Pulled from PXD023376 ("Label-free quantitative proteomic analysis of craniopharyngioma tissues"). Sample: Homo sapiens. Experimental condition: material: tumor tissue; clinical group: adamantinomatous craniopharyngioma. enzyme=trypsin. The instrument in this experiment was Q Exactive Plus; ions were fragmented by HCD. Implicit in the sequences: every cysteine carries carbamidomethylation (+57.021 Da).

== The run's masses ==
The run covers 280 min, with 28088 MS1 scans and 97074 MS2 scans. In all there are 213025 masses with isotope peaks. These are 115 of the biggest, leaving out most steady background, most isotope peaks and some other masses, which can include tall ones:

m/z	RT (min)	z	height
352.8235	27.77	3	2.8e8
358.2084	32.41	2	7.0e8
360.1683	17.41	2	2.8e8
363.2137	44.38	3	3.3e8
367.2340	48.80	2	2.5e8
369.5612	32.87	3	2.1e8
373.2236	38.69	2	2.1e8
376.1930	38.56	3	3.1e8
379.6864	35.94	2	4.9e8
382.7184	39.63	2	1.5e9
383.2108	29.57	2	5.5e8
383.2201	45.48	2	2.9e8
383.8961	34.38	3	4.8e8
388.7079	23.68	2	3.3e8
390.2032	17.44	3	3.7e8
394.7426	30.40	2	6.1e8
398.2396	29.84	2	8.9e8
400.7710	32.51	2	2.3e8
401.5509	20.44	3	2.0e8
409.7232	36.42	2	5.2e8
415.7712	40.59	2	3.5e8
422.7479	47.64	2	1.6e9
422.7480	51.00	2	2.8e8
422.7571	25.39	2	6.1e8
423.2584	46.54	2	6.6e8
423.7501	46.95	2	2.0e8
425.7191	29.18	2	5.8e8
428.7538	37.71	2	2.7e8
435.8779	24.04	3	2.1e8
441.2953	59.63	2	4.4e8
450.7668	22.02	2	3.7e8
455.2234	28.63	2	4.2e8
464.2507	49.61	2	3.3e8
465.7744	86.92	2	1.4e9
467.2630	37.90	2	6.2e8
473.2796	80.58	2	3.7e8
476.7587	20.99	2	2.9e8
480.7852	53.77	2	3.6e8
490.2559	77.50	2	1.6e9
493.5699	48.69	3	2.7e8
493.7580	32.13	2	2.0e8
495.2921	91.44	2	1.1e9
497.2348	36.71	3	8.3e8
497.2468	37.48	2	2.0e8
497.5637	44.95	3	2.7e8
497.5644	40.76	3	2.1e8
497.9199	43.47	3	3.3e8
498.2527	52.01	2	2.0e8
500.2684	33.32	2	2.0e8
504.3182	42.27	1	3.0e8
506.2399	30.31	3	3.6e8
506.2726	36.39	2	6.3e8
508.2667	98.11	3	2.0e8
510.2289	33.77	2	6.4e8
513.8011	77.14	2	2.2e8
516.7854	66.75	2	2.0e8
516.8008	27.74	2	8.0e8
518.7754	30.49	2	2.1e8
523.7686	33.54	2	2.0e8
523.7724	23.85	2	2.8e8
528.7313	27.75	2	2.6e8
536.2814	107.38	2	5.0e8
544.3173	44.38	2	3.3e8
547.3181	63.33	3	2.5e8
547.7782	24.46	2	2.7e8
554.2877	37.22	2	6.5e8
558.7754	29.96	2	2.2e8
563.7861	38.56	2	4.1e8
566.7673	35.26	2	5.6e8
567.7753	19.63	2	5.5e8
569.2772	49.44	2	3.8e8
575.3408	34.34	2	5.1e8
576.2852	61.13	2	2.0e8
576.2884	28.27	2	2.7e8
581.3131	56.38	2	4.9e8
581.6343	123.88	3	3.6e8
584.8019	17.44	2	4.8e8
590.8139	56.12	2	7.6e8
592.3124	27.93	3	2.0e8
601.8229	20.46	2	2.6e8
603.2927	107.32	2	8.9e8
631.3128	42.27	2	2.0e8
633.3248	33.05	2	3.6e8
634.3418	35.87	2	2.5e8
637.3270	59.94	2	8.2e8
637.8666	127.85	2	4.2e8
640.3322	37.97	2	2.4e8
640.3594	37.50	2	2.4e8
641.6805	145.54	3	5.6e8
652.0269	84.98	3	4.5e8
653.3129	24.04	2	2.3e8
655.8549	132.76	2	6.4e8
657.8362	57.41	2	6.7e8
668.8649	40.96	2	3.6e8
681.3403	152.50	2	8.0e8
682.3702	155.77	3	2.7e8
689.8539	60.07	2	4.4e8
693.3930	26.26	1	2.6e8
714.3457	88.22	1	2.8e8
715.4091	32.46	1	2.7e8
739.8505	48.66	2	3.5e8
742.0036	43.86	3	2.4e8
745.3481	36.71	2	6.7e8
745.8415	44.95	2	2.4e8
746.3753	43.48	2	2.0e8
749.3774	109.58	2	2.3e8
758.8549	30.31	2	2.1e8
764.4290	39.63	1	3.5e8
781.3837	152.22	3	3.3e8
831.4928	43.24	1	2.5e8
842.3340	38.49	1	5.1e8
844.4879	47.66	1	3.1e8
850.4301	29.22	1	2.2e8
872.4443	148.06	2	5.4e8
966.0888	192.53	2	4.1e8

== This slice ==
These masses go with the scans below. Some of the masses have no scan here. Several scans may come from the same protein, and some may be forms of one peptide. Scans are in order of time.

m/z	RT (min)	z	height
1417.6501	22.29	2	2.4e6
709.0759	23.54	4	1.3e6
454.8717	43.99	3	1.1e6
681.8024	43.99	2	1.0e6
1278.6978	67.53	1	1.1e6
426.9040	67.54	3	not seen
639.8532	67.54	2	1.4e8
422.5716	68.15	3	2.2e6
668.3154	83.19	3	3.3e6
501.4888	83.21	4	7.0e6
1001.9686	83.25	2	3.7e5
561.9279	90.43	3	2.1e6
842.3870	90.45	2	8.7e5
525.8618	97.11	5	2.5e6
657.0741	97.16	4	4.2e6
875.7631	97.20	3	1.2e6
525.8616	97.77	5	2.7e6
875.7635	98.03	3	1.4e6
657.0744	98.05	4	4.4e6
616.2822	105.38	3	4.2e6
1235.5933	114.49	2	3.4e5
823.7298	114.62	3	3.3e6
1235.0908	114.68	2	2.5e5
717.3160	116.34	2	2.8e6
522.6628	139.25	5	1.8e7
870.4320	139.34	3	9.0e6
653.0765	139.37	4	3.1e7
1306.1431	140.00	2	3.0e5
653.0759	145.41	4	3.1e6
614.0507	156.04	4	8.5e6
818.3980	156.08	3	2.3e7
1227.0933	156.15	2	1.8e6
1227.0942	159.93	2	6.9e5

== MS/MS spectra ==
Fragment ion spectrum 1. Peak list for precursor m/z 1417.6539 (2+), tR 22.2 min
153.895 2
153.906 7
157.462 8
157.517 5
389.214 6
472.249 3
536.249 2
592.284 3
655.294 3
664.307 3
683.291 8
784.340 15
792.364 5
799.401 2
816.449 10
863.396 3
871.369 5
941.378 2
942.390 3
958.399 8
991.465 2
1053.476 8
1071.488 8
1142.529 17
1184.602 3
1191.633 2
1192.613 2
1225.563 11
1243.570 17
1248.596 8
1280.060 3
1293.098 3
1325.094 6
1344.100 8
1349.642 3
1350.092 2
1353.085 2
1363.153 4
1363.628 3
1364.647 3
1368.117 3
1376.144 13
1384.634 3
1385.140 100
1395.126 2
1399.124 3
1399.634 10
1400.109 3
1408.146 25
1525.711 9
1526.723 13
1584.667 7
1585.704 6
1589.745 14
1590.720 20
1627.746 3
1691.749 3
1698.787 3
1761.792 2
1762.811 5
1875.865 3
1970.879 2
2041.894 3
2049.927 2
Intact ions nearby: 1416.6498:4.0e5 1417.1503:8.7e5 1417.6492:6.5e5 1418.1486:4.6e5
Interpreted peaks:
| m/z | ion |
|---|---|
| 389.214 | y3 +NQK |
| 536.249 | y4 +M(+15.99) |
| 664.307 | y5 +Q |
| 792.364 | y6 +Q |
| 863.396 | y7 +A |
| 1590.720 | y13 |
| 1691.749 | y14 +T |
| 1762.811 | y15 +A |
| 1875.865 | y16 +L |
| 2049.927 | y18 +SS |
| 1325.094 | y23^2+ |
| 683.291 | b6 |
| 784.340 | b7 +T |
| 871.369 | b8 +S |
| 958.399 | b9 +S |
| 1071.488 | b10 +L |
| 1142.529 | b11 +A |
| 1243.570 | b12 +T |
| 1584.667 | b15 +PED |
| 1970.879 | b18 +KEQ(+0.98) |
| 2041.894 | b19 +A |
| 1280.060 | b23^2+ |
| 1344.100 | b24^2+ +Q |
| 472.249 | y4-CH4SO |
| 799.401 | y7-CH4SO |
| 1627.746 | y14-CH4SO |
| 1698.787 | y15-CH4SO |
| 941.378 | b9-NH3 |
| 1053.476 | b10-H2O |
| 1225.563 | b12-H2O |
| 655.294 | a6 |
| 1385.140 | prec-CH4SO^2+ |
| 1408.146 | prec-H2O^2+ |
| 942.390 | b9-NH3 13C |
Possible identities:
1. AINSCHTSSLATPEDKEQ(+0.98)AQQM(+15.99)NQK selected as M+1	65%
2. AINSCHTSSLATPEDKEQAQQM(+15.99)NQK selected as M+2	25%
The 1 Da shift has two readings: isotope or deamidation.
Protein: Prolactin (PRL, P01236)

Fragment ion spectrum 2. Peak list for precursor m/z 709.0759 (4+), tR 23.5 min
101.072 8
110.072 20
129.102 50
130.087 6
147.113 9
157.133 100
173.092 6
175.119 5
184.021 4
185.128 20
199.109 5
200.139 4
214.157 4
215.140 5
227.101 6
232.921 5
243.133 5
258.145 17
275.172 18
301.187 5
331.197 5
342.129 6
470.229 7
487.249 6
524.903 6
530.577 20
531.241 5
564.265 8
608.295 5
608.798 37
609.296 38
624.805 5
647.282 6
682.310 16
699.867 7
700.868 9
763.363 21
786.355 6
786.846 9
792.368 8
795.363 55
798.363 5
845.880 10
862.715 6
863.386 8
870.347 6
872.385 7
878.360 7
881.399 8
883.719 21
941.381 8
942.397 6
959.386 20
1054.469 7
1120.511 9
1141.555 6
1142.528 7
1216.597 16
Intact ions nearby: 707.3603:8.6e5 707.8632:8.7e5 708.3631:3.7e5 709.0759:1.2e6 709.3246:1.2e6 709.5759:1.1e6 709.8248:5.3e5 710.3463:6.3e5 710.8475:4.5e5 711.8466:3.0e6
Interpreted peaks:
| m/z | ion |
|---|---|
| 147.113 | y1 +K |
| 275.172 | y2 +Q |
| 792.368 | y6 |
| 1120.511 | y9 +EQA |
| 624.805 | y10^2+ +K |
| 682.310 | y11^2+ +D |
| 795.363 | y13^2+ +PE |
| 530.577 | y13^3+ |
| 845.880 | y14^2+ +T |
| 564.265 | y14^3+ |
| 881.399 | y15^2+ +A |
| 883.719 | y23^3+ |
| 185.128 | b2 +AI |
| 959.386 | b9 |
| 129.102 | y1-H2O |
| 130.087 | y1-NH3 |
| 258.145 | y2-NH3 |
| 647.282 | y5-NH3 |
| 763.363 | y13-CH4SO^2+ |
| 786.355 | y13-H2O^2+ |
| 786.846 | y13-NH3^2+ |
| 872.385 | y15-H2O^2+ |
| 941.381 | b9-H2O |
| 1054.469 | b10-H2O |
| 157.133 | a2 |
| 173.092 | AT internal |
| 199.109 | TP internal |
| 227.101 | PE internal |
| 342.129 | PED internal |
| 101.072 | imm. Q |
| 110.072 | imm. H |
Possible identities:
1. AIN(+0.98)SCHTSSLATPEDKEQAQQM(+15.99)NQK	70%
2. AINSCHTSSLATPEDKEQAQQM(+15.99)NQK selected as M+1	20%
The 1 Da shift has two readings: isotope or deamidation.
Protein: Prolactin (PRL, P01236)

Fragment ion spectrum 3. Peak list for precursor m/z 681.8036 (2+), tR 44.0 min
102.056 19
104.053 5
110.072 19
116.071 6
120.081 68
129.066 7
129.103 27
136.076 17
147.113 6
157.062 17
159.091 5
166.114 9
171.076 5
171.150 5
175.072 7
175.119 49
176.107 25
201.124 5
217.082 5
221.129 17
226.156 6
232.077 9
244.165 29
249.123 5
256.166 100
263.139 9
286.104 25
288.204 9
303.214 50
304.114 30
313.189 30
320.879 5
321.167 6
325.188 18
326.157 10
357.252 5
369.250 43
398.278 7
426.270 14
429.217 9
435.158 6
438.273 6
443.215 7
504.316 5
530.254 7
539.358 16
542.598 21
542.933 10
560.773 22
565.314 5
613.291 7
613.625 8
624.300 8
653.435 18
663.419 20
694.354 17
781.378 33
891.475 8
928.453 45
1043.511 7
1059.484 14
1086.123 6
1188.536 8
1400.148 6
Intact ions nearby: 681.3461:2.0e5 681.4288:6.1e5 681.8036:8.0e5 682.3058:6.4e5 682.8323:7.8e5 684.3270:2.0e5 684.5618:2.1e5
Interpreted peaks:
| m/z | ion |
|---|---|
| 175.119 | y1 +R |
| 303.214 | y2 +K |
| 565.314 | y4 +FD |
| 694.354 | y5 +E |
| 781.378 | y6 +S |
| 928.453 | y7 +F |
| 1059.484 | y8 +M |
| 530.254 | y8^2+ |
| 1188.536 | y9 +E |
| 175.072 | b2 +SS |
| 304.114 | b3 +E |
| 435.158 | b4 +M |
| 157.062 | b2-H2O |
| 286.104 | b3-H2O |
| 102.056 | imm. E |
| 104.053 | imm. M |
| 120.081 | imm. F |
Possible identities:
1. SSEMFSEFDKR	99%
Protein: Prolactin (PRL, P01236)

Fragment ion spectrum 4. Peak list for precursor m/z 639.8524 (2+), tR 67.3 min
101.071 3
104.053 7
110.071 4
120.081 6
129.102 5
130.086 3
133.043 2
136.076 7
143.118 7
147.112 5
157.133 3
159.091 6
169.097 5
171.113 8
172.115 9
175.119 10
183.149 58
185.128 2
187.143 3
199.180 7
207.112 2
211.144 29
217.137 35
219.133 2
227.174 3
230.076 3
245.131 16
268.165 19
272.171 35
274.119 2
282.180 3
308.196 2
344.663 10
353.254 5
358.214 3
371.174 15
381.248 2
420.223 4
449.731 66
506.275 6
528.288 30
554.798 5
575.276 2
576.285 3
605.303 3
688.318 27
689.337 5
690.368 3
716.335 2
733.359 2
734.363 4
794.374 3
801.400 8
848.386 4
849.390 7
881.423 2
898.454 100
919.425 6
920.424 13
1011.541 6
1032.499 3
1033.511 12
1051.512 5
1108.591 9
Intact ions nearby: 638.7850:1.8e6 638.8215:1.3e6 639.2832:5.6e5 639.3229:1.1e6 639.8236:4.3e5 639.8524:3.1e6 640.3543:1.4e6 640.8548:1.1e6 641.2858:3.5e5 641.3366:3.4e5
Interpreted peaks:
| m/z | ion |
|---|---|
| 175.119 | y1 +R |
| 528.288 | y6 |
| 688.318 | y7 +C |
| 344.663 | y7^2+ |
| 801.400 | y8 +I |
| 898.454 | y9 +P |
| 449.731 | y9^2+ |
| 1011.541 | y10 +L |
| 506.275 | y10^2+ |
| 1108.591 | y11 +P |
| 554.798 | y11^2+ |
| 171.113 | b2 +VA |
| 268.165 | b3 +P |
| 381.248 | b4 +L |
| 881.423 | y9-NH3 |
| 143.118 | a2 |
| 353.254 | a4 |
| 169.097 | AP internal |
| 183.149 | PL-CO internal |
| 211.144 | PL internal |
| 274.119 | IC internal |
| 282.180 | APL internal |
| 308.196 | PLP internal |
| 371.174 | PIC internal |
| 133.043 | imm. C(cam) |
Possible identities:
1. VAPLPICPGGAAR	99%
Protein: Prolactin (PRL, P01236)

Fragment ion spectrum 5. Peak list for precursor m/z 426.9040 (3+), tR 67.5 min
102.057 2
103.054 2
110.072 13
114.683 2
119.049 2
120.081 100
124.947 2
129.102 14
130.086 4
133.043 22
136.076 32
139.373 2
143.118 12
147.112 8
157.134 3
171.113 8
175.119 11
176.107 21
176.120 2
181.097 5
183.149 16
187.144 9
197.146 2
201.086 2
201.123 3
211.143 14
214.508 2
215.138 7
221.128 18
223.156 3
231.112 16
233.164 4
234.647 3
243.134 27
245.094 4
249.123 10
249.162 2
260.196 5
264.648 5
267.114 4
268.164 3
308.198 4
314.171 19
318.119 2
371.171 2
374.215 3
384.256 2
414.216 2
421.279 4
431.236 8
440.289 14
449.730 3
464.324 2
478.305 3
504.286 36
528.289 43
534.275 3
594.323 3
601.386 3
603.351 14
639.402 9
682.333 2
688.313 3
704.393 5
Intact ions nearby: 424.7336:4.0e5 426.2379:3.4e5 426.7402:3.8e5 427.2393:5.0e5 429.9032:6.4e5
The same neutral mass as scan 4, in a different charge state and at about the same time. The peaks in common include scan 4's b2, b3, y1, y6, y7 and y9^2+.
Interpreted peaks:
| m/z | ion |
|---|---|
| 175.119 | y1 +R |
| 374.215 | y4 +GAA |
| 431.236 | y5 +G |
| 528.289 | y6 +P |
| 264.648 | y6^2+ |
| 688.313 | y7 +C |
| 449.730 | y9^2+ +PI |
| 171.113 | b2 +VA |
| 268.164 | b3 +P |
| 478.305 | b5 +LP |
| 143.118 | a2 |
| 133.043 | imm. C(cam) |
Possible identities:
1. VAPLPICPGGAAR	99%
Protein: Prolactin (PRL, P01236)

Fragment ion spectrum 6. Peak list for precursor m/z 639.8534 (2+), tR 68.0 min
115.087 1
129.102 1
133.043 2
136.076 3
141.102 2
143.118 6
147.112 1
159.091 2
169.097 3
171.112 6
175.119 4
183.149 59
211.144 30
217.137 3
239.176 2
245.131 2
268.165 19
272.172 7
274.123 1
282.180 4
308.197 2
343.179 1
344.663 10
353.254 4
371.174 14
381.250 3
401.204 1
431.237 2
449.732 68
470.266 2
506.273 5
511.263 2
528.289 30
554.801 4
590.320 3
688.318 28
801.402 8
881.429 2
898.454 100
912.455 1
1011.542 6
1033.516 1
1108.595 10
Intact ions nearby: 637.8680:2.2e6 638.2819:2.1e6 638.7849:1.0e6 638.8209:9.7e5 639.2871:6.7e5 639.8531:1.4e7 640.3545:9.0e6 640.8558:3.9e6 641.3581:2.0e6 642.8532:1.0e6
The same precursor as scan 4. Shared peaks include that scan's y7^2+, y8, y9, y9^2+, y10, y10^2+, y11 and y11^2+.
Interpreted peaks:
| m/z | ion |
|---|---|
| 175.119 | y1 +R |
| 431.237 | y5 |
| 528.289 | y6 +P |
| 688.318 | y7 +C |
| 344.663 | y7^2+ |
| 801.402 | y8 +I |
| 401.204 | y8^2+ |
| 898.454 | y9 +P |
| 449.732 | y9^2+ |
| 1011.542 | y10 +L |
| 506.273 | y10^2+ |
| 1108.595 | y11 +P |
| 554.801 | y11^2+ |
| 590.320 | y12^2+ +A |
| 171.112 | b2 +VA |
| 268.165 | b3 +P |
| 381.250 | b4 +L |
| 511.263 | y6-NH3 |
| 881.429 | y9-NH3 |
| 143.118 | a2 |
| 353.254 | a4 |
| 141.102 | AP-CO internal |
| 169.097 | AP internal |
| 183.149 | PL-CO internal |
| 211.144 | PL internal |
| 274.123 | IC internal |
| 282.180 | APL internal |
| 308.197 | PLP internal |
| 371.174 | PIC internal |
| 133.043 | imm. C(cam) |
Possible identities:
1. VAPLPICPGGAAR	99%
Protein: Prolactin (PRL, P01236)

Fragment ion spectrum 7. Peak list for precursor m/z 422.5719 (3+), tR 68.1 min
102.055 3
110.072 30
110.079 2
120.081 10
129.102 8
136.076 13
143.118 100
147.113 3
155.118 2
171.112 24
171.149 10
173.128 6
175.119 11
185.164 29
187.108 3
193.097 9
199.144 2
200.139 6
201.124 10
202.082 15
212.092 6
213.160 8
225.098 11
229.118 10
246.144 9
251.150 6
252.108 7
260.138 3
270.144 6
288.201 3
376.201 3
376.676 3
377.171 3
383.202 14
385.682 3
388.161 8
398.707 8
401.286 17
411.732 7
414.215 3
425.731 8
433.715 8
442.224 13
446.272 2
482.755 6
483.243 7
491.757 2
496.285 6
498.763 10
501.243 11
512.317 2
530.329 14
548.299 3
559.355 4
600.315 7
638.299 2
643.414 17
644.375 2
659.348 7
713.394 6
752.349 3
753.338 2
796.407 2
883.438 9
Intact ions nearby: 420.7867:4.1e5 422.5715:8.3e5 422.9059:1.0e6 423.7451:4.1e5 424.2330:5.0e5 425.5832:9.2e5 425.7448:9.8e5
Interpreted peaks:
| m/z | ion |
|---|---|
| 246.144 | y2 +NL |
| 383.202 | y3 +H |
| 496.285 | y4 +I |
| 659.348 | y5 +Y |
| 796.407 | y6 +H |
| 398.707 | y6^2+ |
| 883.438 | y7 +S |
| 442.224 | y7^2+ |
| 498.763 | y8^2+ +L |
| 548.299 | y9^2+ +V |
| 171.112 | b2 +AV |
| 229.118 | y2-NH3 |
| 433.715 | y7-NH3^2+ |
| 143.118 | a2 |
| 171.149 | VV-CO internal |
| 173.128 | LS-CO internal |
| 185.164 | VL-CO internal |
| 199.144 | VV internal |
| 201.124 | LS internal |
| 213.160 | VL internal |
| 225.098 | SH internal |
| 251.150 | IH internal |
| 252.108 | HN internal |
| 388.161 | SHY internal |
| 414.215 | HYI internal |
| 501.243 | LSHY internal |
| 110.072 | imm. H |
| 136.076 | imm. Y |
Possible identities:
1. AVVLSHYIHNL	99%
Protein: Prolactin (PRL, P01236)

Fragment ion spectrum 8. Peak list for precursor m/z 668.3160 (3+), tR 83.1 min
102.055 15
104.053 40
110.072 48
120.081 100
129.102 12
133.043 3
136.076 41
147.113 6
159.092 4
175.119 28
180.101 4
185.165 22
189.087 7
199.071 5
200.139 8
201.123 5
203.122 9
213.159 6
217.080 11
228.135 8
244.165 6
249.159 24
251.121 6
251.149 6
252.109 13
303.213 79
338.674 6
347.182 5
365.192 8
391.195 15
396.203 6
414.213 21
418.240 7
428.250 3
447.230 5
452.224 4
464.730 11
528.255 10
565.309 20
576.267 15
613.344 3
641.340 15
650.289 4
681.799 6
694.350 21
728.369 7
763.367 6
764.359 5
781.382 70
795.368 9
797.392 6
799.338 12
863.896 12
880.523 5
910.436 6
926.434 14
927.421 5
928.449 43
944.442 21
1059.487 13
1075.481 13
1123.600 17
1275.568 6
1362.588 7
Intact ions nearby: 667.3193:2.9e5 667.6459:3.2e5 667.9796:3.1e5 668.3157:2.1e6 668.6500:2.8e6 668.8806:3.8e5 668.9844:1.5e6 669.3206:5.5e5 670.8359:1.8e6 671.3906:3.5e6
Against scan 3, this peptide measures about 640.33 Da heavier. Shared peaks include scan 3's y1, y2, y4, y5, y6, y7 and y8. Shifted by that mass: scan 3's b3 to 944.442 (b8 here), b4 to 1075.481 (b9 here).
Interpreted peaks:
| m/z | ion |
|---|---|
| 175.119 | y1 +R |
| 303.213 | y2 +K |
| 418.240 | y3 +D |
| 565.309 | y4 +F |
| 694.350 | y5 +E |
| 781.382 | y6 +S |
| 391.195 | y6^2+ |
| 928.449 | y7 +F |
| 464.730 | y7^2+ |
| 1059.487 | y8 +M |
| 1275.568 | y10 +SE |
| 1362.588 | y11 +S |
| 681.799 | y11^2+ |
| 795.368 | y13^2+ +NL |
| 863.896 | y14^2+ +H |
| 576.267 | y14^3+ |
| 414.213 | b3 +YIH |
| 528.255 | b4 +N |
| 641.340 | b5 +L |
| 728.369 | b6 +S |
| 944.442 | b8 +SE |
| 1075.481 | b9 +M |
| 338.674 | y5-H2O^2+ |
| 763.367 | y6-H2O |
| 764.359 | y6-NH3 |
| 910.436 | y7-H2O |
| 396.203 | b3-H2O |
| 797.392 | b7-H2O |
| 926.434 | b8-H2O |
| 927.421 | b8-NH3 |
| 249.159 | a2 |
| 613.344 | a5 |
| 189.087 | SE-CO internal |
| 199.071 | SE-H2O internal |
| 200.139 | NL-CO internal |
| 201.123 | LS internal |
| 217.080 | SE internal |
| 228.135 | NL internal |
| 251.149 | IH internal |
| 252.109 | HN internal |
| 365.192 | IHN internal |
| 452.224 | HNLS internal |
| 102.055 | imm. E |
| 104.053 | imm. M |
| 110.072 | imm. H |
| 120.081 | imm. F |
| 136.076 | imm. Y |
Possible identities:
1. YIHNLSSEMFSEFDKR	99%
Protein: Prolactin (PRL, P01236)

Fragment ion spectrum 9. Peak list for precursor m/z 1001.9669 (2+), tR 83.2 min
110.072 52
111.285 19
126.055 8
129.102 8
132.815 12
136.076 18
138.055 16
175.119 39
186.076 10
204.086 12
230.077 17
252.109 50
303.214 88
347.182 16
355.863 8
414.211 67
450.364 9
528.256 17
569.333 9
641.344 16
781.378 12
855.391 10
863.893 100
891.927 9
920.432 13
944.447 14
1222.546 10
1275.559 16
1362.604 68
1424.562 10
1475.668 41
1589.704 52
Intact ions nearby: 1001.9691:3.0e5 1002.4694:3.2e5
Same neutral mass as scan 8, in a different charge state and at about the same time. Recurring here: scan 8's b5, b8, y1, y2, y6, y10, y11 and y14^2+.
Interpreted peaks:
| m/z | ion |
|---|---|
| 175.119 | y1 +R |
| 303.214 | y2 +K |
| 781.378 | y6 |
| 1275.559 | y10 |
| 1362.604 | y11 +S |
| 1475.668 | y12 +L |
| 1589.704 | y13 +N |
| 863.893 | y14^2+ +H |
| 920.432 | y15^2+ +I |
| 414.211 | b3 +YIH |
| 528.256 | b4 +N |
| 641.344 | b5 +L |
| 944.447 | b8 +SSE |
| 1222.546 | b10 +MF |
| 855.391 | y14-NH3^2+ |
| 252.109 | HN internal |
| 110.072 | imm. H |
| 136.076 | imm. Y |
Possible identities:
1. YIHNLSSEMFSEFDKR	99%
Protein: Prolactin (PRL, P01236)

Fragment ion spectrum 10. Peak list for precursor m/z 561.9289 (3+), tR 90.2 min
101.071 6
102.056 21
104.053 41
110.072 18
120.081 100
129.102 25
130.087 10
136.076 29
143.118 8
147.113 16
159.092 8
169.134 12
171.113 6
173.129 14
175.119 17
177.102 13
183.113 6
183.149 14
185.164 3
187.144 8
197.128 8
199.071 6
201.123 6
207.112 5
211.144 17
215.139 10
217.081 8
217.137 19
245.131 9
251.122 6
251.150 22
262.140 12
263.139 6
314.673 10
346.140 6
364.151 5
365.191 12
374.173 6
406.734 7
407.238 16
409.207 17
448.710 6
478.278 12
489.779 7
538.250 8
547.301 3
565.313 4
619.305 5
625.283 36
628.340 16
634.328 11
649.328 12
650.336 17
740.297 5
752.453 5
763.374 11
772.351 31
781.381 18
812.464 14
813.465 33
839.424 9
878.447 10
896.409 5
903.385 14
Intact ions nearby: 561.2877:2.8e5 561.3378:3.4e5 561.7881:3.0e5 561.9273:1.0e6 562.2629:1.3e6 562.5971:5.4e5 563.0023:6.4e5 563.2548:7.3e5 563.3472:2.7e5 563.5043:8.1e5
Interpreted peaks:
| m/z | ion |
|---|---|
| 147.113 | y1 +K |
| 262.140 | y2 +D |
| 409.207 | y3 +F |
| 538.250 | y4 +E |
| 625.283 | y5 +S |
| 772.351 | y6 +F |
| 903.385 | y7 +M |
| 251.150 | b2 +IH |
| 365.191 | b3 +N |
| 478.278 | b4 +L |
| 565.313 | b5 +S |
| 781.381 | b7 +SE |
| 129.102 | y1-H2O |
| 130.087 | y1-NH3 |
| 547.301 | b5-H2O |
| 634.328 | b6-H2O |
| 763.374 | b7-H2O |
| 173.129 | LS-CO internal |
| 183.113 | LS-H2O internal |
| 199.071 | SE-H2O internal |
| 201.123 | LS internal |
| 217.081 | SE internal |
| 346.140 | FSE-H2O internal |
| 364.151 | FSE internal |
| 102.056 | imm. E |
| 104.053 | imm. M |
| 110.072 | imm. H |
| 120.081 | imm. F |
Possible identities:
1. IHNLSSEMFSEFDK	99%
Protein: Prolactin (PRL, P01236)

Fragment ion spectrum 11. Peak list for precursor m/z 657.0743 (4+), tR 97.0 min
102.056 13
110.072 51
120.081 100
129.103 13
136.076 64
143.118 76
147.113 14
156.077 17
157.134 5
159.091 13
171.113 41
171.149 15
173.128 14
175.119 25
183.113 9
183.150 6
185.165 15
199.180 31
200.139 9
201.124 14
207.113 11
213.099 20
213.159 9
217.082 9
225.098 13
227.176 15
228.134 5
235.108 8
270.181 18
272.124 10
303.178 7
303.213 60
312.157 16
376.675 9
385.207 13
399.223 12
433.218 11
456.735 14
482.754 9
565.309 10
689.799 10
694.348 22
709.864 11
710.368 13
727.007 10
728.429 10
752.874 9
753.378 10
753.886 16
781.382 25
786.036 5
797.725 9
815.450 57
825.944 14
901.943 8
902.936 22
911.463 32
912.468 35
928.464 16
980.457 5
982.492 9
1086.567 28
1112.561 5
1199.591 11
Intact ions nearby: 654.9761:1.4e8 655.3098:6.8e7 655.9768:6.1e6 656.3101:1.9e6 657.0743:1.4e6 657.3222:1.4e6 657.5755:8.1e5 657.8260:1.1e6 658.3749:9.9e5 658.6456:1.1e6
Against scan 8, the neutral mass is about 622.34 Da heavier. The peaks in common include that scan's y1, y2, y4, y5 and y6.
Interpreted peaks:
| m/z | ion |
|---|---|
| 175.119 | y1 +R |
| 303.213 | y2 +K |
| 565.309 | y4 +FD |
| 694.348 | y5 +E |
| 781.382 | y6 +S |
| 689.799 | y11^2+ |
| 786.036 | y19^3+ |
| 171.113 | b2 +AV |
| 270.181 | b3 +V |
| 143.118 | a2 |
| 173.128 | LS-CO internal |
| 183.113 | LS-H2O internal |
| 185.165 | VL-CO internal |
| 200.139 | NL-CO internal |
| 201.124 | LS internal |
| 207.113 | FS-CO internal |
| 213.159 | VL internal |
| 217.082 | SE internal |
| 225.098 | SH internal |
| 228.134 | NL internal |
| 235.108 | FS internal |
| 102.056 | imm. E |
| 110.072 | imm. H |
| 120.081 | imm. F |
| 136.076 | imm. Y |
Possible identities:
1. AVVLSHYIHNLSSEM(+15.99)FSEFDKR	90%
Protein: Prolactin (PRL, P01236)

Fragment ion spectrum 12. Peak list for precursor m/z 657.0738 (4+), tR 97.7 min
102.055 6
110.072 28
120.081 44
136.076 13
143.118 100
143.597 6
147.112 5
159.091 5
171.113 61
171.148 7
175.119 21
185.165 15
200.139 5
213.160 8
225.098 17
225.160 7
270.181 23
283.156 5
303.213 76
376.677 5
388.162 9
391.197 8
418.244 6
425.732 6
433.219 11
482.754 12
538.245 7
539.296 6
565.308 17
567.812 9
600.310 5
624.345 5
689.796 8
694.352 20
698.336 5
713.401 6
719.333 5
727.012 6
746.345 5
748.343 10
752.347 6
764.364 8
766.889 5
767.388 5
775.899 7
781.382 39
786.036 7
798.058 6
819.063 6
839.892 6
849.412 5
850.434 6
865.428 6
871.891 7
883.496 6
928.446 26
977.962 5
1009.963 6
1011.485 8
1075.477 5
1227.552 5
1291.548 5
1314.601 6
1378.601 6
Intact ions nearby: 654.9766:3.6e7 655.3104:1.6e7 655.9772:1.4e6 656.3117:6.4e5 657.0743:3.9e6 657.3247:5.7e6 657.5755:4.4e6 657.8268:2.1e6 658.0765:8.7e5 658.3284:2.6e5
The same precursor as scan 11. The peaks in common include scan 11's b3, y1, y2, y4, y5, y6, y11^2+ and y19^3+.
Interpreted peaks:
| m/z | ion |
|---|---|
| 175.119 | y1 +R |
| 303.213 | y2 +K |
| 418.244 | y3 +D |
| 565.308 | y4 +F |
| 283.156 | y4^2+ |
| 694.352 | y5 +E |
| 781.382 | y6 +S |
| 391.197 | y6^2+ |
| 928.446 | y7 +F |
| 1075.477 | y8 +M(+15.99) |
| 538.245 | y8^2+ |
| 1291.548 | y10 +SE |
| 1378.601 | y11 +S |
| 689.796 | y11^2+ |
| 746.345 | y12^2+ +L |
| 871.891 | y14^2+ +HN |
| 1009.963 | y16^2+ +YI |
| 719.333 | y17^3+ +H |
| 748.343 | y18^3+ +S |
| 786.036 | y19^3+ +L |
| 819.063 | y20^3+ +V |
| 171.113 | b2 +AV |
| 270.181 | b3 +V |
| 883.496 | b8 |
| 567.812 | b10^2+ +HN |
| 624.345 | b11^2+ +L |
| 775.899 | b14^2+ +SSE |
| 849.412 | b15^2+ +M(+15.99) |
| 143.597 | y2-NH3^2+ |
| 764.364 | y6-NH3 |
| 1011.485 | y8-CH4SO |
| 1314.601 | y11-CH4SO |
| 839.892 | y14-CH4SO^2+ |
| 977.962 | y16-CH4SO^2+ |
| 766.889 | b14-H2O^2+ |
| 767.388 | b14-NH3^2+ |
| 143.118 | a2 |
| 185.165 | VL-CO internal |
| 213.160 | VL internal |
| 225.098 | SH internal |
| 388.162 | SHY internal |
| 102.055 | imm. E |
| 110.072 | imm. H |
| 120.081 | imm. F |
| 136.076 | imm. Y |
Possible identities:
1. AVVLSHYIHNLSSEM(+15.99)FSEFDKR	99%
Protein: Prolactin (PRL, P01236)

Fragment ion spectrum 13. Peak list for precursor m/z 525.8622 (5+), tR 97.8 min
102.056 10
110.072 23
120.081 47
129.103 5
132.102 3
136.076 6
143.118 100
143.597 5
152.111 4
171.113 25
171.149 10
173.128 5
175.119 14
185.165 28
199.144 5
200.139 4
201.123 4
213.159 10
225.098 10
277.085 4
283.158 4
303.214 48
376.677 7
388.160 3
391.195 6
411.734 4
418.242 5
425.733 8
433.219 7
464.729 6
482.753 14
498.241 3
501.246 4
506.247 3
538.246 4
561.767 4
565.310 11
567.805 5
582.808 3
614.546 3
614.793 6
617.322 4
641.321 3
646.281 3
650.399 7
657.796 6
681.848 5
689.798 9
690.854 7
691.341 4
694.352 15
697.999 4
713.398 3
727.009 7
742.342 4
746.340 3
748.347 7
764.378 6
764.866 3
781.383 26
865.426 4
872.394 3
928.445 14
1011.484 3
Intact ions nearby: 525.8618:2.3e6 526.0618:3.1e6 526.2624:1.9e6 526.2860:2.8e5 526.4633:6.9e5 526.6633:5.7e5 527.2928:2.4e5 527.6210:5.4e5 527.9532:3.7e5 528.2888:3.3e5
The same neutral mass as scan 11, at another charge. Recurring here: scan 11's b2, y1, y2, y4, y5, y6 and y11^2+.
Interpreted peaks:
| m/z | ion |
|---|---|
| 175.119 | y1 +R |
| 303.214 | y2 +K |
| 152.111 | y2^2+ |
| 418.242 | y3 +D |
| 565.310 | y4 +F |
| 283.158 | y4^2+ |
| 694.352 | y5 +E |
| 781.383 | y6 +S |
| 391.195 | y6^2+ |
| 928.445 | y7 +F |
| 464.729 | y7^2+ |
| 538.246 | y8^2+ +M(+15.99) |
| 646.281 | y10^2+ +SE |
| 689.798 | y11^2+ +S |
| 746.340 | y12^2+ +L |
| 748.347 | y18^3+ |
| 171.113 | b2 +AV |
| 567.805 | b10^2+ |
| 143.597 | y2-NH3^2+ |
| 1011.484 | y8-CH4SO |
| 506.247 | y8-CH4SO^2+ |
| 657.796 | y11-CH4SO^2+ |
| 143.118 | a2 |
| 171.149 | VV-CO internal |
| 173.128 | LS-CO internal |
| 185.165 | VL-CO internal |
| 199.144 | VV internal |
| 201.123 | LS internal |
| 213.159 | VL internal |
| 225.098 | SH internal |
| 277.085 | EM(+15.99) internal |
| 388.160 | SHY internal |
| 501.246 | LSHY internal |
| 102.056 | imm. E |
| 110.072 | imm. H |
| 120.081 | imm. F |
| 136.076 | imm. Y |
Possible identities:
1. AVVLSHYIHNLSSEM(+15.99)FSEFDKR	99%
Protein: Prolactin (PRL, P01236)

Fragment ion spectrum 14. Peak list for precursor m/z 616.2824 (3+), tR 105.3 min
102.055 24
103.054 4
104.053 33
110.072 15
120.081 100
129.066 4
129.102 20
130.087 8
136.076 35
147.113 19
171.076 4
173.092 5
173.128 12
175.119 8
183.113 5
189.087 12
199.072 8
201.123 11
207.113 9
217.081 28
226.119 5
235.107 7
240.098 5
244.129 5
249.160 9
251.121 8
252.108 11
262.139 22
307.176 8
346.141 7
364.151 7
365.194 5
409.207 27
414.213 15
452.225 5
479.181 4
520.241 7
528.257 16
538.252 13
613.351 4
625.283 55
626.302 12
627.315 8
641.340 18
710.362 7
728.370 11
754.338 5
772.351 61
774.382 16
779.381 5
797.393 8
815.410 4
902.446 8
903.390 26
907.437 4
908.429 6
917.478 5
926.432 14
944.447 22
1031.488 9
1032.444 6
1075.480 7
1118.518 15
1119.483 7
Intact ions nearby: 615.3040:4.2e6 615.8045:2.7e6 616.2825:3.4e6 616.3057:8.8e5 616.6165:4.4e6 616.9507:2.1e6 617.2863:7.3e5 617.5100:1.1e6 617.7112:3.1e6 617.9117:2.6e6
Relative to scan 9, this peptide measures about 156.09 Da lighter. Shared peaks include scan 9's b3, b4, b5 and b8. Shifted by that mass: scan 9's y6 to 625.283 (y5 here).
Interpreted peaks:
| m/z | ion |
|---|---|
| 147.113 | y1 +K |
| 262.139 | y2 +D |
| 409.207 | y3 +F |
| 538.252 | y4 +E |
| 625.283 | y5 +S |
| 772.351 | y6 +F |
| 903.390 | y7 +M |
| 414.213 | b3 +YIH |
| 528.257 | b4 +N |
| 641.340 | b5 +L |
| 728.370 | b6 +S |
| 815.410 | b7 +S |
| 944.447 | b8 +E |
| 1075.480 | b9 +M |
| 129.102 | y1-H2O |
| 130.087 | y1-NH3 |
| 244.129 | y2-H2O |
| 520.241 | y4-H2O |
| 754.338 | y6-H2O |
| 710.362 | b6-H2O |
| 797.393 | b7-H2O |
| 926.432 | b8-H2O |
| 249.160 | a2 |
| 173.128 | LS-CO internal |
| 183.113 | LS-H2O internal |
| 189.087 | SE-CO internal |
| 199.072 | SE-H2O internal |
| 201.123 | LS internal |
| 207.113 | FS-CO internal |
| 217.081 | SE internal |
| 235.107 | FS internal |
| 252.108 | HN internal |
| 346.141 | FSE-H2O internal |
| 364.151 | FSE internal |
| 365.194 | IHN internal |
| 452.225 | HNLS internal |
| 479.181 | SEFD internal |
| 102.055 | imm. E |
| 104.053 | imm. M |
| 110.072 | imm. H |
| 120.081 | imm. F |
| 136.076 | imm. Y |
Possible identities:
1. YIHNLSSEMFSEFDK	99%
Protein: Prolactin (PRL, P01236)

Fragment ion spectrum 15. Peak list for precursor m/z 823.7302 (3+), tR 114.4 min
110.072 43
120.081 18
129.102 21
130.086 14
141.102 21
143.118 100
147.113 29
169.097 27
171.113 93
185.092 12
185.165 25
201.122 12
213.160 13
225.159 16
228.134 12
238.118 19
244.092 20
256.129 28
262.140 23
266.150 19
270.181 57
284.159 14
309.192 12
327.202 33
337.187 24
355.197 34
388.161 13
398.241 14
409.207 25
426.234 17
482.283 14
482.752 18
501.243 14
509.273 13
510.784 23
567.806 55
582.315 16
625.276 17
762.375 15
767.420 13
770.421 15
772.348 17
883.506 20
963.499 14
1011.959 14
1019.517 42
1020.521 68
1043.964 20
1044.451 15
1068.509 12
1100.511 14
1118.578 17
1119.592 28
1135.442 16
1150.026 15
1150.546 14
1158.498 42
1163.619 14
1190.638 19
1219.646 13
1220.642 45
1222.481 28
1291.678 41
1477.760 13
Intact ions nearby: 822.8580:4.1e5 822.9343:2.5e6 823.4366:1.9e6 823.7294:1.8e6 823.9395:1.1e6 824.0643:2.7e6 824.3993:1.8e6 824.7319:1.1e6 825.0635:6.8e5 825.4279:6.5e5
Against scan 12, the neutral mass is about 156.10 Da lighter. The peaks in common include scan 12's b2, b3, b8 and b10^2+. Shifted by that mass: that scan's y2 to 147.113 (y1 here), y3 to 262.140 (y2 here), y4 to 409.207 (y3 here), y6 to 625.276 (y5 here), y7 to 772.348 (y6 here).
Interpreted peaks:
| m/z | ion |
|---|---|
| 147.113 | y1 +K |
| 262.140 | y2 +D |
| 409.207 | y3 +F |
| 625.276 | y5 +SE |
| 772.348 | y6 +F |
| 1135.442 | y9 +SEM(+15.99) |
| 1222.481 | y10 +S |
| 1043.964 | y17^2+ |
| 1100.511 | y18^2+ +L |
| 1150.026 | y19^2+ +V |
| 171.113 | b2 +AV |
| 270.181 | b3 +V |
| 770.421 | b7 |
| 883.506 | b8 +I |
| 510.784 | b9^2+ +H |
| 567.806 | b10^2+ +N |
| 129.102 | y1-H2O |
| 130.086 | y1-NH3 |
| 1158.498 | y10-CH4SO |
| 1011.959 | y17-CH4SO^2+ |
| 1068.509 | y18-CH4SO^2+ |
| 143.118 | a2 |
| 185.165 | VL-CO internal |
| 201.122 | LS internal |
| 213.160 | VL internal |
| 228.134 | NL internal |
| 388.161 | SHY internal |
| 501.243 | LSHY internal |
| 110.072 | imm. H |
| 120.081 | imm. F |
Possible identities:
1. AVVLSHYIHNLSSEM(+15.99)FSEFDK	99%
Protein: Prolactin (PRL, P01236)

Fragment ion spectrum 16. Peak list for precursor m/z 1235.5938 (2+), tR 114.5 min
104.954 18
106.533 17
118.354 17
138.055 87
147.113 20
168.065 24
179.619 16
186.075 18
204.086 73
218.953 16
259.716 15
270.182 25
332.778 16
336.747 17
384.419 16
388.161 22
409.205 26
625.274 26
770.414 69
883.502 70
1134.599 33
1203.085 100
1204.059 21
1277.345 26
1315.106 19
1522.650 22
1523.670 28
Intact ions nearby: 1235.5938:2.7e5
Interpreted peaks:
| m/z | ion |
|---|---|
| 147.113 | y1 +K |
| 409.205 | y3 +FD |
| 625.274 | y5 +SE |
| 270.182 | b3 +AVV |
| 770.414 | b7 |
| 883.502 | b8 +I |
| 1134.599 | b10 +HN |
| 1203.085 | prec-CH4SO^2+ |
| 388.161 | SHY internal |
Possible identities:
1. AVVLSHYIHNLSSEM(+15.99)FSEFDK selected as M+1	90%
Protein: Prolactin (PRL, P01236)

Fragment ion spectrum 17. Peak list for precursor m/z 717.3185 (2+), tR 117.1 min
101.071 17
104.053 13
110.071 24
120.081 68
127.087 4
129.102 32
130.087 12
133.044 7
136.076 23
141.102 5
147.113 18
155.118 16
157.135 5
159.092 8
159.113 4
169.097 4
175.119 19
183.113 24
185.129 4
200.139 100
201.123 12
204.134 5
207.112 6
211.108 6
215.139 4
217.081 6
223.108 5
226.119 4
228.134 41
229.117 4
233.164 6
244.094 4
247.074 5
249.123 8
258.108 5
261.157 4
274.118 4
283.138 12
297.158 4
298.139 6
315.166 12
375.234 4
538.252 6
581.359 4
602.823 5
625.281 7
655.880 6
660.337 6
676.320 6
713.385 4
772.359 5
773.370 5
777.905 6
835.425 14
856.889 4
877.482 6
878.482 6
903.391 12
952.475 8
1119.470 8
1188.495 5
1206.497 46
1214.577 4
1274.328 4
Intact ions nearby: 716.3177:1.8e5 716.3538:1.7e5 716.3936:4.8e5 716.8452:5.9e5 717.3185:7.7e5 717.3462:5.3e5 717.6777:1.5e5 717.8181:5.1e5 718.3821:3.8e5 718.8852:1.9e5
Against scan 10, the neutral mass is about 250.14 Da lighter. Shared peaks include scan 10's y1, y4, y5 and y7. Moved by the same mass: scan 10's b4 to 228.134 (b2 here), b5 to 315.166 (b3 here).
Interpreted peaks:
| m/z | ion |
|---|---|
| 147.113 | y1 +K |
| 538.252 | y4 +EFD |
| 625.281 | y5 +S |
| 903.391 | y7 +MF |
| 1119.470 | y9 +SE |
| 1206.497 | y10 +S |
| 228.134 | b2 +NL |
| 315.166 | b3 +S |
| 129.102 | y1-H2O |
| 130.087 | y1-NH3 |
| 1188.495 | y10-H2O |
| 211.108 | b2-NH3 |
| 297.158 | b3-H2O |
| 298.139 | b3-NH3 |
| 200.139 | a2 |
| 183.113 | LS-H2O internal |
| 201.123 | LS internal |
| 217.081 | SE internal |
| 104.053 | imm. M |
| 120.081 | imm. F |
Possible identities:
1. NLSSEMFSEFDK	99%
Protein: Prolactin (PRL, P01236)

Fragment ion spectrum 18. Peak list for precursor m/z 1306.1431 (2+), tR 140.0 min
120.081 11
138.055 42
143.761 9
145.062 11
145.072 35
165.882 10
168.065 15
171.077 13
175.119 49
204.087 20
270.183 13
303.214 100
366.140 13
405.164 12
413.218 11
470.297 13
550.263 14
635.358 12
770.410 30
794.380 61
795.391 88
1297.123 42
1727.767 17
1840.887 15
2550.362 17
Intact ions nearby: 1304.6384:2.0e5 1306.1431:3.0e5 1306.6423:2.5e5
Interpreted peaks:
| m/z | ion |
|---|---|
| 175.119 | y1 +R |
| 303.214 | y2 +K |
| 1727.767 | y14 |
| 270.183 | b3 +AVV |
| 470.297 | b5 +LS |
| 770.410 | b7 +HY |
| 1297.123 | prec-NH3^2+ |
| 120.081 | imm. F |
Possible identities:
1. AVVLSHYIHN(+0.98)LSSEMFSEFDKR selected as M+1	80%
2. AVVLSHYIHNLSSEMFSEFDKR selected as M+2	10%
The 1 Da shift has two readings: isotope or deamidation.
Protein: Prolactin (PRL, P01236)

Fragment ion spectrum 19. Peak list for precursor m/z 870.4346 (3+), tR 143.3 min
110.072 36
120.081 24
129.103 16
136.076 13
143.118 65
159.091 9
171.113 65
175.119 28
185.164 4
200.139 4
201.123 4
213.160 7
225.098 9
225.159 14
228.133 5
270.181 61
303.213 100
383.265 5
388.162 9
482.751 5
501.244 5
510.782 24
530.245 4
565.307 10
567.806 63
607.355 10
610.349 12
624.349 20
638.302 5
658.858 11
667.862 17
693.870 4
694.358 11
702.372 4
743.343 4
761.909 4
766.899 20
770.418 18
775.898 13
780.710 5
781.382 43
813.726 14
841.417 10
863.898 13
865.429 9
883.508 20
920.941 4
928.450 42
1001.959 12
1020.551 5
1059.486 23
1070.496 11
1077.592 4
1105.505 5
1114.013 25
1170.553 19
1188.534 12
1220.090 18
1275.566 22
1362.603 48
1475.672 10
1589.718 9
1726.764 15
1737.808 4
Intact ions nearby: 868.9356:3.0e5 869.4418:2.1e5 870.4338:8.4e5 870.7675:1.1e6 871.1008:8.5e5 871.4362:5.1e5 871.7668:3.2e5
Against scan 12, the neutral mass is about 15.98 Da lighter. Shared peaks include that scan's b11^2+, b14^2+, y1, y2, y4, y5, y6 and y7. Shifted by that mass, divided by the ion's charge: that scan's b15^2+ to 841.417, y8 to 1059.486, y8^2+ to 530.245, y10 to 1275.566, y11 to 1362.603.
Interpreted peaks:
| m/z | ion |
|---|---|
| 175.119 | y1 +R |
| 303.213 | y2 +K |
| 565.307 | y4 +FD |
| 694.358 | y5 +E |
| 781.382 | y6 +S |
| 928.450 | y7 +F |
| 1059.486 | y8 +M |
| 530.245 | y8^2+ |
| 1188.534 | y9 +E |
| 1275.566 | y10 +S |
| 1362.603 | y11 +S |
| 1475.672 | y12 +L |
| 1589.718 | y13 +N |
| 1726.764 | y14 +H |
| 863.898 | y14^2+ |
| 1001.959 | y16^2+ +YI |
| 1070.496 | y17^2+ +H |
| 1114.013 | y18^2+ +S |
| 1170.553 | y19^2+ +L |
| 780.710 | y19^3+ |
| 1220.090 | y20^2+ +V |
| 813.726 | y20^3+ |
| 171.113 | b2 +AV |
| 270.181 | b3 +V |
| 383.265 | b4 +L |
| 607.355 | b6 +SH |
| 770.418 | b7 +Y |
| 883.508 | b8 +I |
| 1020.551 | b9 +H |
| 510.782 | b9^2+ |
| 567.806 | b10^2+ +N |
| 624.349 | b11^2+ +L |
| 667.862 | b12^2+ +S |
| 775.898 | b14^2+ +SE |
| 841.417 | b15^2+ +M |
| 1105.505 | y18-NH3^2+ |
| 658.858 | b12-H2O^2+ |
| 702.372 | b13-H2O^2+ |
| 766.899 | b14-H2O^2+ |
| 143.118 | a2 |
| 185.164 | VL-CO internal |
| 200.139 | NL-CO internal |
| 201.123 | LS internal |
| 213.160 | VL internal |
| 225.098 | SH internal |
| 228.133 | NL internal |
| 388.162 | SHY internal |
| 501.244 | LSHY internal |
| 110.072 | imm. H |
| 120.081 | imm. F |
| 136.076 | imm. Y |
Possible identities:
1. AVVLSHYIHNLSSEMFSEFDKR	99%
Protein: Prolactin (PRL, P01236)

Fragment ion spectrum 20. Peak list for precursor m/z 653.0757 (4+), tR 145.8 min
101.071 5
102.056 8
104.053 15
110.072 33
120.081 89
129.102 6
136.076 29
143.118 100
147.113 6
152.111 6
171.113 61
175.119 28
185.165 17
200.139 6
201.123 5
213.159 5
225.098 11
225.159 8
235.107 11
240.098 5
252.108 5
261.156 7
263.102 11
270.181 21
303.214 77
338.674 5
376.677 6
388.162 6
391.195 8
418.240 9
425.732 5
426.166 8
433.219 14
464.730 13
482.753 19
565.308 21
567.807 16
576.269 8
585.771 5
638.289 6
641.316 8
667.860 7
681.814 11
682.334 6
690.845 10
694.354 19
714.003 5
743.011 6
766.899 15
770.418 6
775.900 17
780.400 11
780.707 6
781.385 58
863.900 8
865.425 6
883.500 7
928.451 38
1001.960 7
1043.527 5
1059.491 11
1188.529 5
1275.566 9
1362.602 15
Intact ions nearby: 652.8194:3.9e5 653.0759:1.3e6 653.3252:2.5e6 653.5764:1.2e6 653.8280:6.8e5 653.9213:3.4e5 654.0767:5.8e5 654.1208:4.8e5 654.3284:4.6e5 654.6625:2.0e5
The same neutral mass as scan 19, in a different charge state, but 2 min later. Shared peaks include scan 19's y7, y8, y9, y10, y11, y14^2+, y16^2+ and y19^3+.
Interpreted peaks:
| m/z | ion |
|---|---|
| 175.119 | y1 +R |
| 303.214 | y2 +K |
| 152.111 | y2^2+ |
| 418.240 | y3 +D |
| 565.308 | y4 +F |
| 694.354 | y5 +E |
| 781.385 | y6 +S |
| 391.195 | y6^2+ |
| 928.451 | y7 +F |
| 464.730 | y7^2+ |
| 1059.491 | y8 +M |
| 1188.529 | y9 +E |
| 1275.566 | y10 +S |
| 638.289 | y10^2+ |
| 1362.602 | y11 +S |
| 863.900 | y14^2+ +HNL |
| 576.269 | y14^3+ |
| 1001.960 | y16^2+ +YI |
| 714.003 | y17^3+ +H |
| 743.011 | y18^3+ +S |
| 780.707 | y19^3+ +L |
| 171.113 | b2 +AV |
| 270.181 | b3 +V |
| 770.418 | b7 |
| 883.500 | b8 +I |
| 567.807 | b10^2+ +HN |
| 667.860 | b12^2+ +LS |
| 775.900 | b14^2+ +SE |
| 682.334 | b18^3+ |
| 338.674 | y5-H2O^2+ |
| 585.771 | y9-H2O^2+ |
| 766.899 | b14-H2O^2+ |
| 143.118 | a2 |
| 185.165 | VL-CO internal |
| 201.123 | LS internal |
| 213.159 | VL internal |
| 225.098 | SH internal |
| 235.107 | FS internal |
| 252.108 | HN internal |
| 263.102 | FD internal |
| 388.162 | SHY internal |
| 102.056 | imm. E |
| 104.053 | imm. M |
| 110.072 | imm. H |
| 120.081 | imm. F |
| 136.076 | imm. Y |
Possible identities:
1. AVVLSHYIHNLSSEMFSEFDKR	99%
Protein: Prolactin (PRL, P01236)

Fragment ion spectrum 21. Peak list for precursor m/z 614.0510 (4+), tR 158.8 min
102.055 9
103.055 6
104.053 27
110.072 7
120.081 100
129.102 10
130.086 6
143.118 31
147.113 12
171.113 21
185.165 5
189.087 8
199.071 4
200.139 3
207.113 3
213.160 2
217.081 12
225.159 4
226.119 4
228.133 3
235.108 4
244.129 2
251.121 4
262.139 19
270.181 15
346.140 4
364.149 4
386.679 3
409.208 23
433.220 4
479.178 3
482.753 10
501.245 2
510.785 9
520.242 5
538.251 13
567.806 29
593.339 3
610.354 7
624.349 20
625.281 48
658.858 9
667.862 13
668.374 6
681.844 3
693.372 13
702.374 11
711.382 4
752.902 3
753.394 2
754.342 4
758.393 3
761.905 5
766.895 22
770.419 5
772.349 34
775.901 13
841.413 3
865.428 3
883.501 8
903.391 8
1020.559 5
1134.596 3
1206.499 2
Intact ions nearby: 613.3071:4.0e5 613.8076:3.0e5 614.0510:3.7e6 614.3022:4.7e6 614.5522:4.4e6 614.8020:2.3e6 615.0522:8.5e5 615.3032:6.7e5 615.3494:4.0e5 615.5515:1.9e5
Compared with scan 15, this peptide measures about 15.99 Da lighter. Shared peaks include that scan's b8, b9^2+, b10^2+, y1, y2, y3, y5 and y6. Moved by the same mass: that scan's y10 to 1206.499.
Interpreted peaks:
| m/z | ion |
|---|---|
| 147.113 | y1 +K |
| 262.139 | y2 +D |
| 409.208 | y3 +F |
| 538.251 | y4 +E |
| 625.281 | y5 +S |
| 772.349 | y6 +F |
| 386.679 | y6^2+ |
| 903.391 | y7 +M |
| 1206.499 | y10 +SSE |
| 171.113 | b2 +AV |
| 270.181 | b3 +V |
| 770.419 | b7 |
| 883.501 | b8 +I |
| 1020.559 | b9 +H |
| 510.785 | b9^2+ |
| 1134.596 | b10 +N |
| 567.806 | b10^2+ |
| 624.349 | b11^2+ +L |
| 667.862 | b12^2+ +S |
| 711.382 | b13^2+ +S |
| 775.901 | b14^2+ +E |
| 129.102 | y1-H2O |
| 130.086 | y1-NH3 |
| 244.129 | y2-H2O |
| 520.242 | y4-H2O |
| 754.342 | y6-H2O |
| 658.858 | b12-H2O^2+ |
| 702.374 | b13-H2O^2+ |
| 766.895 | b14-H2O^2+ |
| 143.118 | a2 |
| 185.165 | VL-CO internal |
| 189.087 | SE-CO internal |
| 199.071 | SE-H2O internal |
| 200.139 | NL-CO internal |
| 207.113 | FS-CO internal |
| 213.160 | VL internal |
| 217.081 | SE internal |
| 228.133 | NL internal |
| 235.108 | FS internal |
| 346.140 | FSE-H2O internal |
| 364.149 | FSE internal |
| 479.178 | SEFD internal |
| 501.245 | LSHY internal |
| 102.055 | imm. E |
| 104.053 | imm. M |
| 110.072 | imm. H |
| 120.081 | imm. F |
Possible identities:
1. AVVLSHYIHNLSSEMFSEFDK	99%
Protein: Prolactin (PRL, P01236)

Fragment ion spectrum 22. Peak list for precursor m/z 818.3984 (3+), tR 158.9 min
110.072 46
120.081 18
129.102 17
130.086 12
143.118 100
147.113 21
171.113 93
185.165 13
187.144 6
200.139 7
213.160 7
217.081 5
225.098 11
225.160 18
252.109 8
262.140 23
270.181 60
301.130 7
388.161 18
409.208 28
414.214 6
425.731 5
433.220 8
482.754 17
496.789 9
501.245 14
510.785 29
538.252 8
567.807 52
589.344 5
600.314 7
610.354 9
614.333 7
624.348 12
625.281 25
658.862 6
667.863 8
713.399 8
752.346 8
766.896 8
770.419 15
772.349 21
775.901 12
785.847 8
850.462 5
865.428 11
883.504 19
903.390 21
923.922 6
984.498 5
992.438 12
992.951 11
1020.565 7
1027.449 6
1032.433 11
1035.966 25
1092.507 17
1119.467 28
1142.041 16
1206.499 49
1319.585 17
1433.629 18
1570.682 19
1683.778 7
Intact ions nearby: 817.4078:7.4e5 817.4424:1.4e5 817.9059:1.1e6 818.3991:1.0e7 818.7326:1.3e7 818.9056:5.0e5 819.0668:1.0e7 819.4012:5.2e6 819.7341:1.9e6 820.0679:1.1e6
The same neutral mass as scan 21, in a different charge state and at about the same time. Shared peaks include that scan's y1, y2, y3, y4, y5, y6, y7 and y10.
Interpreted peaks:
| m/z | ion |
|---|---|
| 147.113 | y1 +K |
| 262.140 | y2 +D |
| 409.208 | y3 +F |
| 538.252 | y4 +E |
| 625.281 | y5 +S |
| 772.349 | y6 +F |
| 903.390 | y7 +M |
| 1032.433 | y8 +E |
| 1119.467 | y9 +S |
| 1206.499 | y10 +S |
| 1319.585 | y11 +L |
| 1433.629 | y12 +N |
| 1570.682 | y13 +H |
| 785.847 | y13^2+ |
| 1683.778 | y14 +I |
| 923.922 | y15^2+ +Y |
| 1035.966 | y17^2+ +SH |
| 1092.507 | y18^2+ +L |
| 1142.041 | y19^2+ +V |
| 171.113 | b2 +AV |
| 270.181 | b3 +V |
| 770.419 | b7 |
| 883.504 | b8 +I |
| 1020.565 | b9 +H |
| 510.785 | b9^2+ |
| 567.807 | b10^2+ +N |
| 624.348 | b11^2+ +L |
| 667.863 | b12^2+ +S |
| 775.901 | b14^2+ +SE |
| 129.102 | y1-H2O |
| 130.086 | y1-NH3 |
| 1027.449 | y17-NH3^2+ |
| 589.344 | b6-H2O |
| 658.862 | b12-H2O^2+ |
| 766.896 | b14-H2O^2+ |
| 143.118 | a2 |
| 185.165 | VL-CO internal |
| 213.160 | VL internal |
| 217.081 | SE internal |
| 225.098 | SH internal |
| 252.109 | HN internal |
| 301.130 | HY internal |
| 388.161 | SHY internal |
| 414.214 | HYI internal |
| 501.245 | LSHY internal |
| 110.072 | imm. H |
| 120.081 | imm. F |
Possible identities:
1. AVVLSHYIHNLSSEMFSEFDK	99%
Protein: Prolactin (PRL, P01236)

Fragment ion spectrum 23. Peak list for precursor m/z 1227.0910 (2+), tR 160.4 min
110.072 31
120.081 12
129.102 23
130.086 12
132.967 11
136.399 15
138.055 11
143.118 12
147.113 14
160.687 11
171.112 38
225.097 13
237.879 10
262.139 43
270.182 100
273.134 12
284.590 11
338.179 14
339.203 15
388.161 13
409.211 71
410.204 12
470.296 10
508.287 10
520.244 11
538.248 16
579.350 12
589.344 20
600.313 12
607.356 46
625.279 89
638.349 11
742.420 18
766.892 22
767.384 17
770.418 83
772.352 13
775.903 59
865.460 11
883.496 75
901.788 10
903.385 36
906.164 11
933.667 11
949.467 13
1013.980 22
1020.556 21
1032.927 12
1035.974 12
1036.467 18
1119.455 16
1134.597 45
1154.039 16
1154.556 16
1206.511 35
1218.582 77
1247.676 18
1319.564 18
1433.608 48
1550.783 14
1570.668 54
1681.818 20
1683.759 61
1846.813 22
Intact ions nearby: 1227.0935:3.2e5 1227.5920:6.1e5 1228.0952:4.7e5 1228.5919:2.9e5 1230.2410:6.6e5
The same neutral mass as scan 22, at another charge. The peaks in common include that scan's y7, y9, y10, y11, y12, y13, y14 and y17^2+.
Interpreted peaks:
| m/z | ion |
|---|---|
| 147.113 | y1 +K |
| 262.139 | y2 +D |
| 409.211 | y3 +F |
| 538.248 | y4 +E |
| 625.279 | y5 +S |
| 772.352 | y6 +F |
| 903.385 | y7 +M |
| 1119.455 | y9 +SE |
| 1206.511 | y10 +S |
| 1319.564 | y11 +L |
| 1433.608 | y12 +N |
| 1570.668 | y13 +H |
| 1683.759 | y14 +I |
| 1846.813 | y15 +Y |
| 1035.974 | y17^2+ +SH |
| 171.112 | b2 +AV |
| 270.182 | b3 +V |
| 470.296 | b5 +LS |
| 607.356 | b6 +H |
| 770.418 | b7 +Y |
| 883.496 | b8 +I |
| 1020.556 | b9 +H |
| 1134.597 | b10 +N |
| 1247.676 | b11 +L |
| 1550.783 | b14 +SSE |
| 775.903 | b14^2+ |
| 1681.818 | b15 +M |
| 1154.039 | b20^2+ |
| 129.102 | y1-H2O |
| 130.086 | y1-NH3 |
| 520.244 | y4-H2O |
| 589.344 | b6-H2O |
| 766.892 | b14-H2O^2+ |
| 767.384 | b14-NH3^2+ |
| 949.467 | b17-H2O^2+ |
| 1013.980 | b18-H2O^2+ |
| 143.118 | a2 |
| 742.420 | a7 |
| 1218.582 | prec-NH3^2+ |
| 225.097 | SH internal |
| 338.179 | LSH internal |
| 388.161 | SHY internal |
| 110.072 | imm. H |
| 120.081 | imm. F |
| 1036.467 | y17^2+ 13C |
Possible identities:
1. AVVLSHYIHNLSSEMFSEFDK	99%
Protein: Prolactin (PRL, P01236)

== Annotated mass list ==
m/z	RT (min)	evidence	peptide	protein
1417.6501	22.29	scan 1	AINSCHTSSLATPEDKEQ(+0.98)AQQM(+15.99)NQK selected as M+1 (uncertain)	PRL
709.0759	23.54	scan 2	AIN(+0.98)SCHTSSLATPEDKEQAQQM(+15.99)NQK (uncertain)	PRL
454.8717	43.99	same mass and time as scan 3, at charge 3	SSEMFSEFDKR	PRL
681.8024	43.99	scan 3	SSEMFSEFDKR	PRL
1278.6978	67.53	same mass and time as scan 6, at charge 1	VAPLPICPGGAAR	PRL
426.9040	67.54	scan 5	VAPLPICPGGAAR	PRL
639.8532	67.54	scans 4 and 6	VAPLPICPGGAAR	PRL
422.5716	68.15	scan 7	AVVLSHYIHNL	PRL
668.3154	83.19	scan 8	YIHNLSSEMFSEFDKR	PRL
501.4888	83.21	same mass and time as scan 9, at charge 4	YIHNLSSEMFSEFDKR	PRL
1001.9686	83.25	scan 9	YIHNLSSEMFSEFDKR	PRL
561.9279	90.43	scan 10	IHNLSSEMFSEFDK	PRL
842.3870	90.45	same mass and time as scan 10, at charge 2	IHNLSSEMFSEFDK	PRL
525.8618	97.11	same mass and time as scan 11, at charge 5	AVVLSHYIHNLSSEM(+15.99)FSEFDKR	PRL
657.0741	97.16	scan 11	AVVLSHYIHNLSSEM(+15.99)FSEFDKR	PRL
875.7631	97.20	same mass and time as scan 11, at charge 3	AVVLSHYIHNLSSEM(+15.99)FSEFDKR	PRL
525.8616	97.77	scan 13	AVVLSHYIHNLSSEM(+15.99)FSEFDKR	PRL
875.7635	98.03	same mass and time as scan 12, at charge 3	AVVLSHYIHNLSSEM(+15.99)FSEFDKR	PRL
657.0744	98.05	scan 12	AVVLSHYIHNLSSEM(+15.99)FSEFDKR	PRL
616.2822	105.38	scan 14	YIHNLSSEMFSEFDK	PRL
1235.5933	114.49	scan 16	AVVLSHYIHNLSSEM(+15.99)FSEFDK selected as M+1	PRL
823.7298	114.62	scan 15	AVVLSHYIHNLSSEM(+15.99)FSEFDK	PRL
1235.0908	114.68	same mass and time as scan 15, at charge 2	AVVLSHYIHNLSSEM(+15.99)FSEFDK	PRL
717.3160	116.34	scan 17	NLSSEMFSEFDK	PRL
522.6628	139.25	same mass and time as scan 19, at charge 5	AVVLSHYIHNLSSEMFSEFDKR	PRL
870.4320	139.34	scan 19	AVVLSHYIHNLSSEMFSEFDKR	PRL
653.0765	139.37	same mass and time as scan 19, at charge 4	AVVLSHYIHNLSSEMFSEFDKR	PRL
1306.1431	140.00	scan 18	AVVLSHYIHN(+0.98)LSSEMFSEFDKR selected as M+1 (uncertain)	PRL
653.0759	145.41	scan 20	AVVLSHYIHNLSSEMFSEFDKR	PRL
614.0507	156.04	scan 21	AVVLSHYIHNLSSEMFSEFDK	PRL
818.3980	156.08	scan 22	AVVLSHYIHNLSSEMFSEFDK	PRL
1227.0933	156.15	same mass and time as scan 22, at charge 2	AVVLSHYIHNLSSEMFSEFDK	PRL
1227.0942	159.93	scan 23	AVVLSHYIHNLSSEMFSEFDK	PRL

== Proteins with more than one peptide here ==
- Scans 1, 2, 3, 4, 5, 6, 7, 8, 9, 10, 11, 12, 13, 14, 15, 16, 17, 18, 19, 20, 21, 22 and 23: 10 peptides of Prolactin (PRL, P01236). These scans cover residues 26-38, 50-71 and 82-106 of its 227 residues.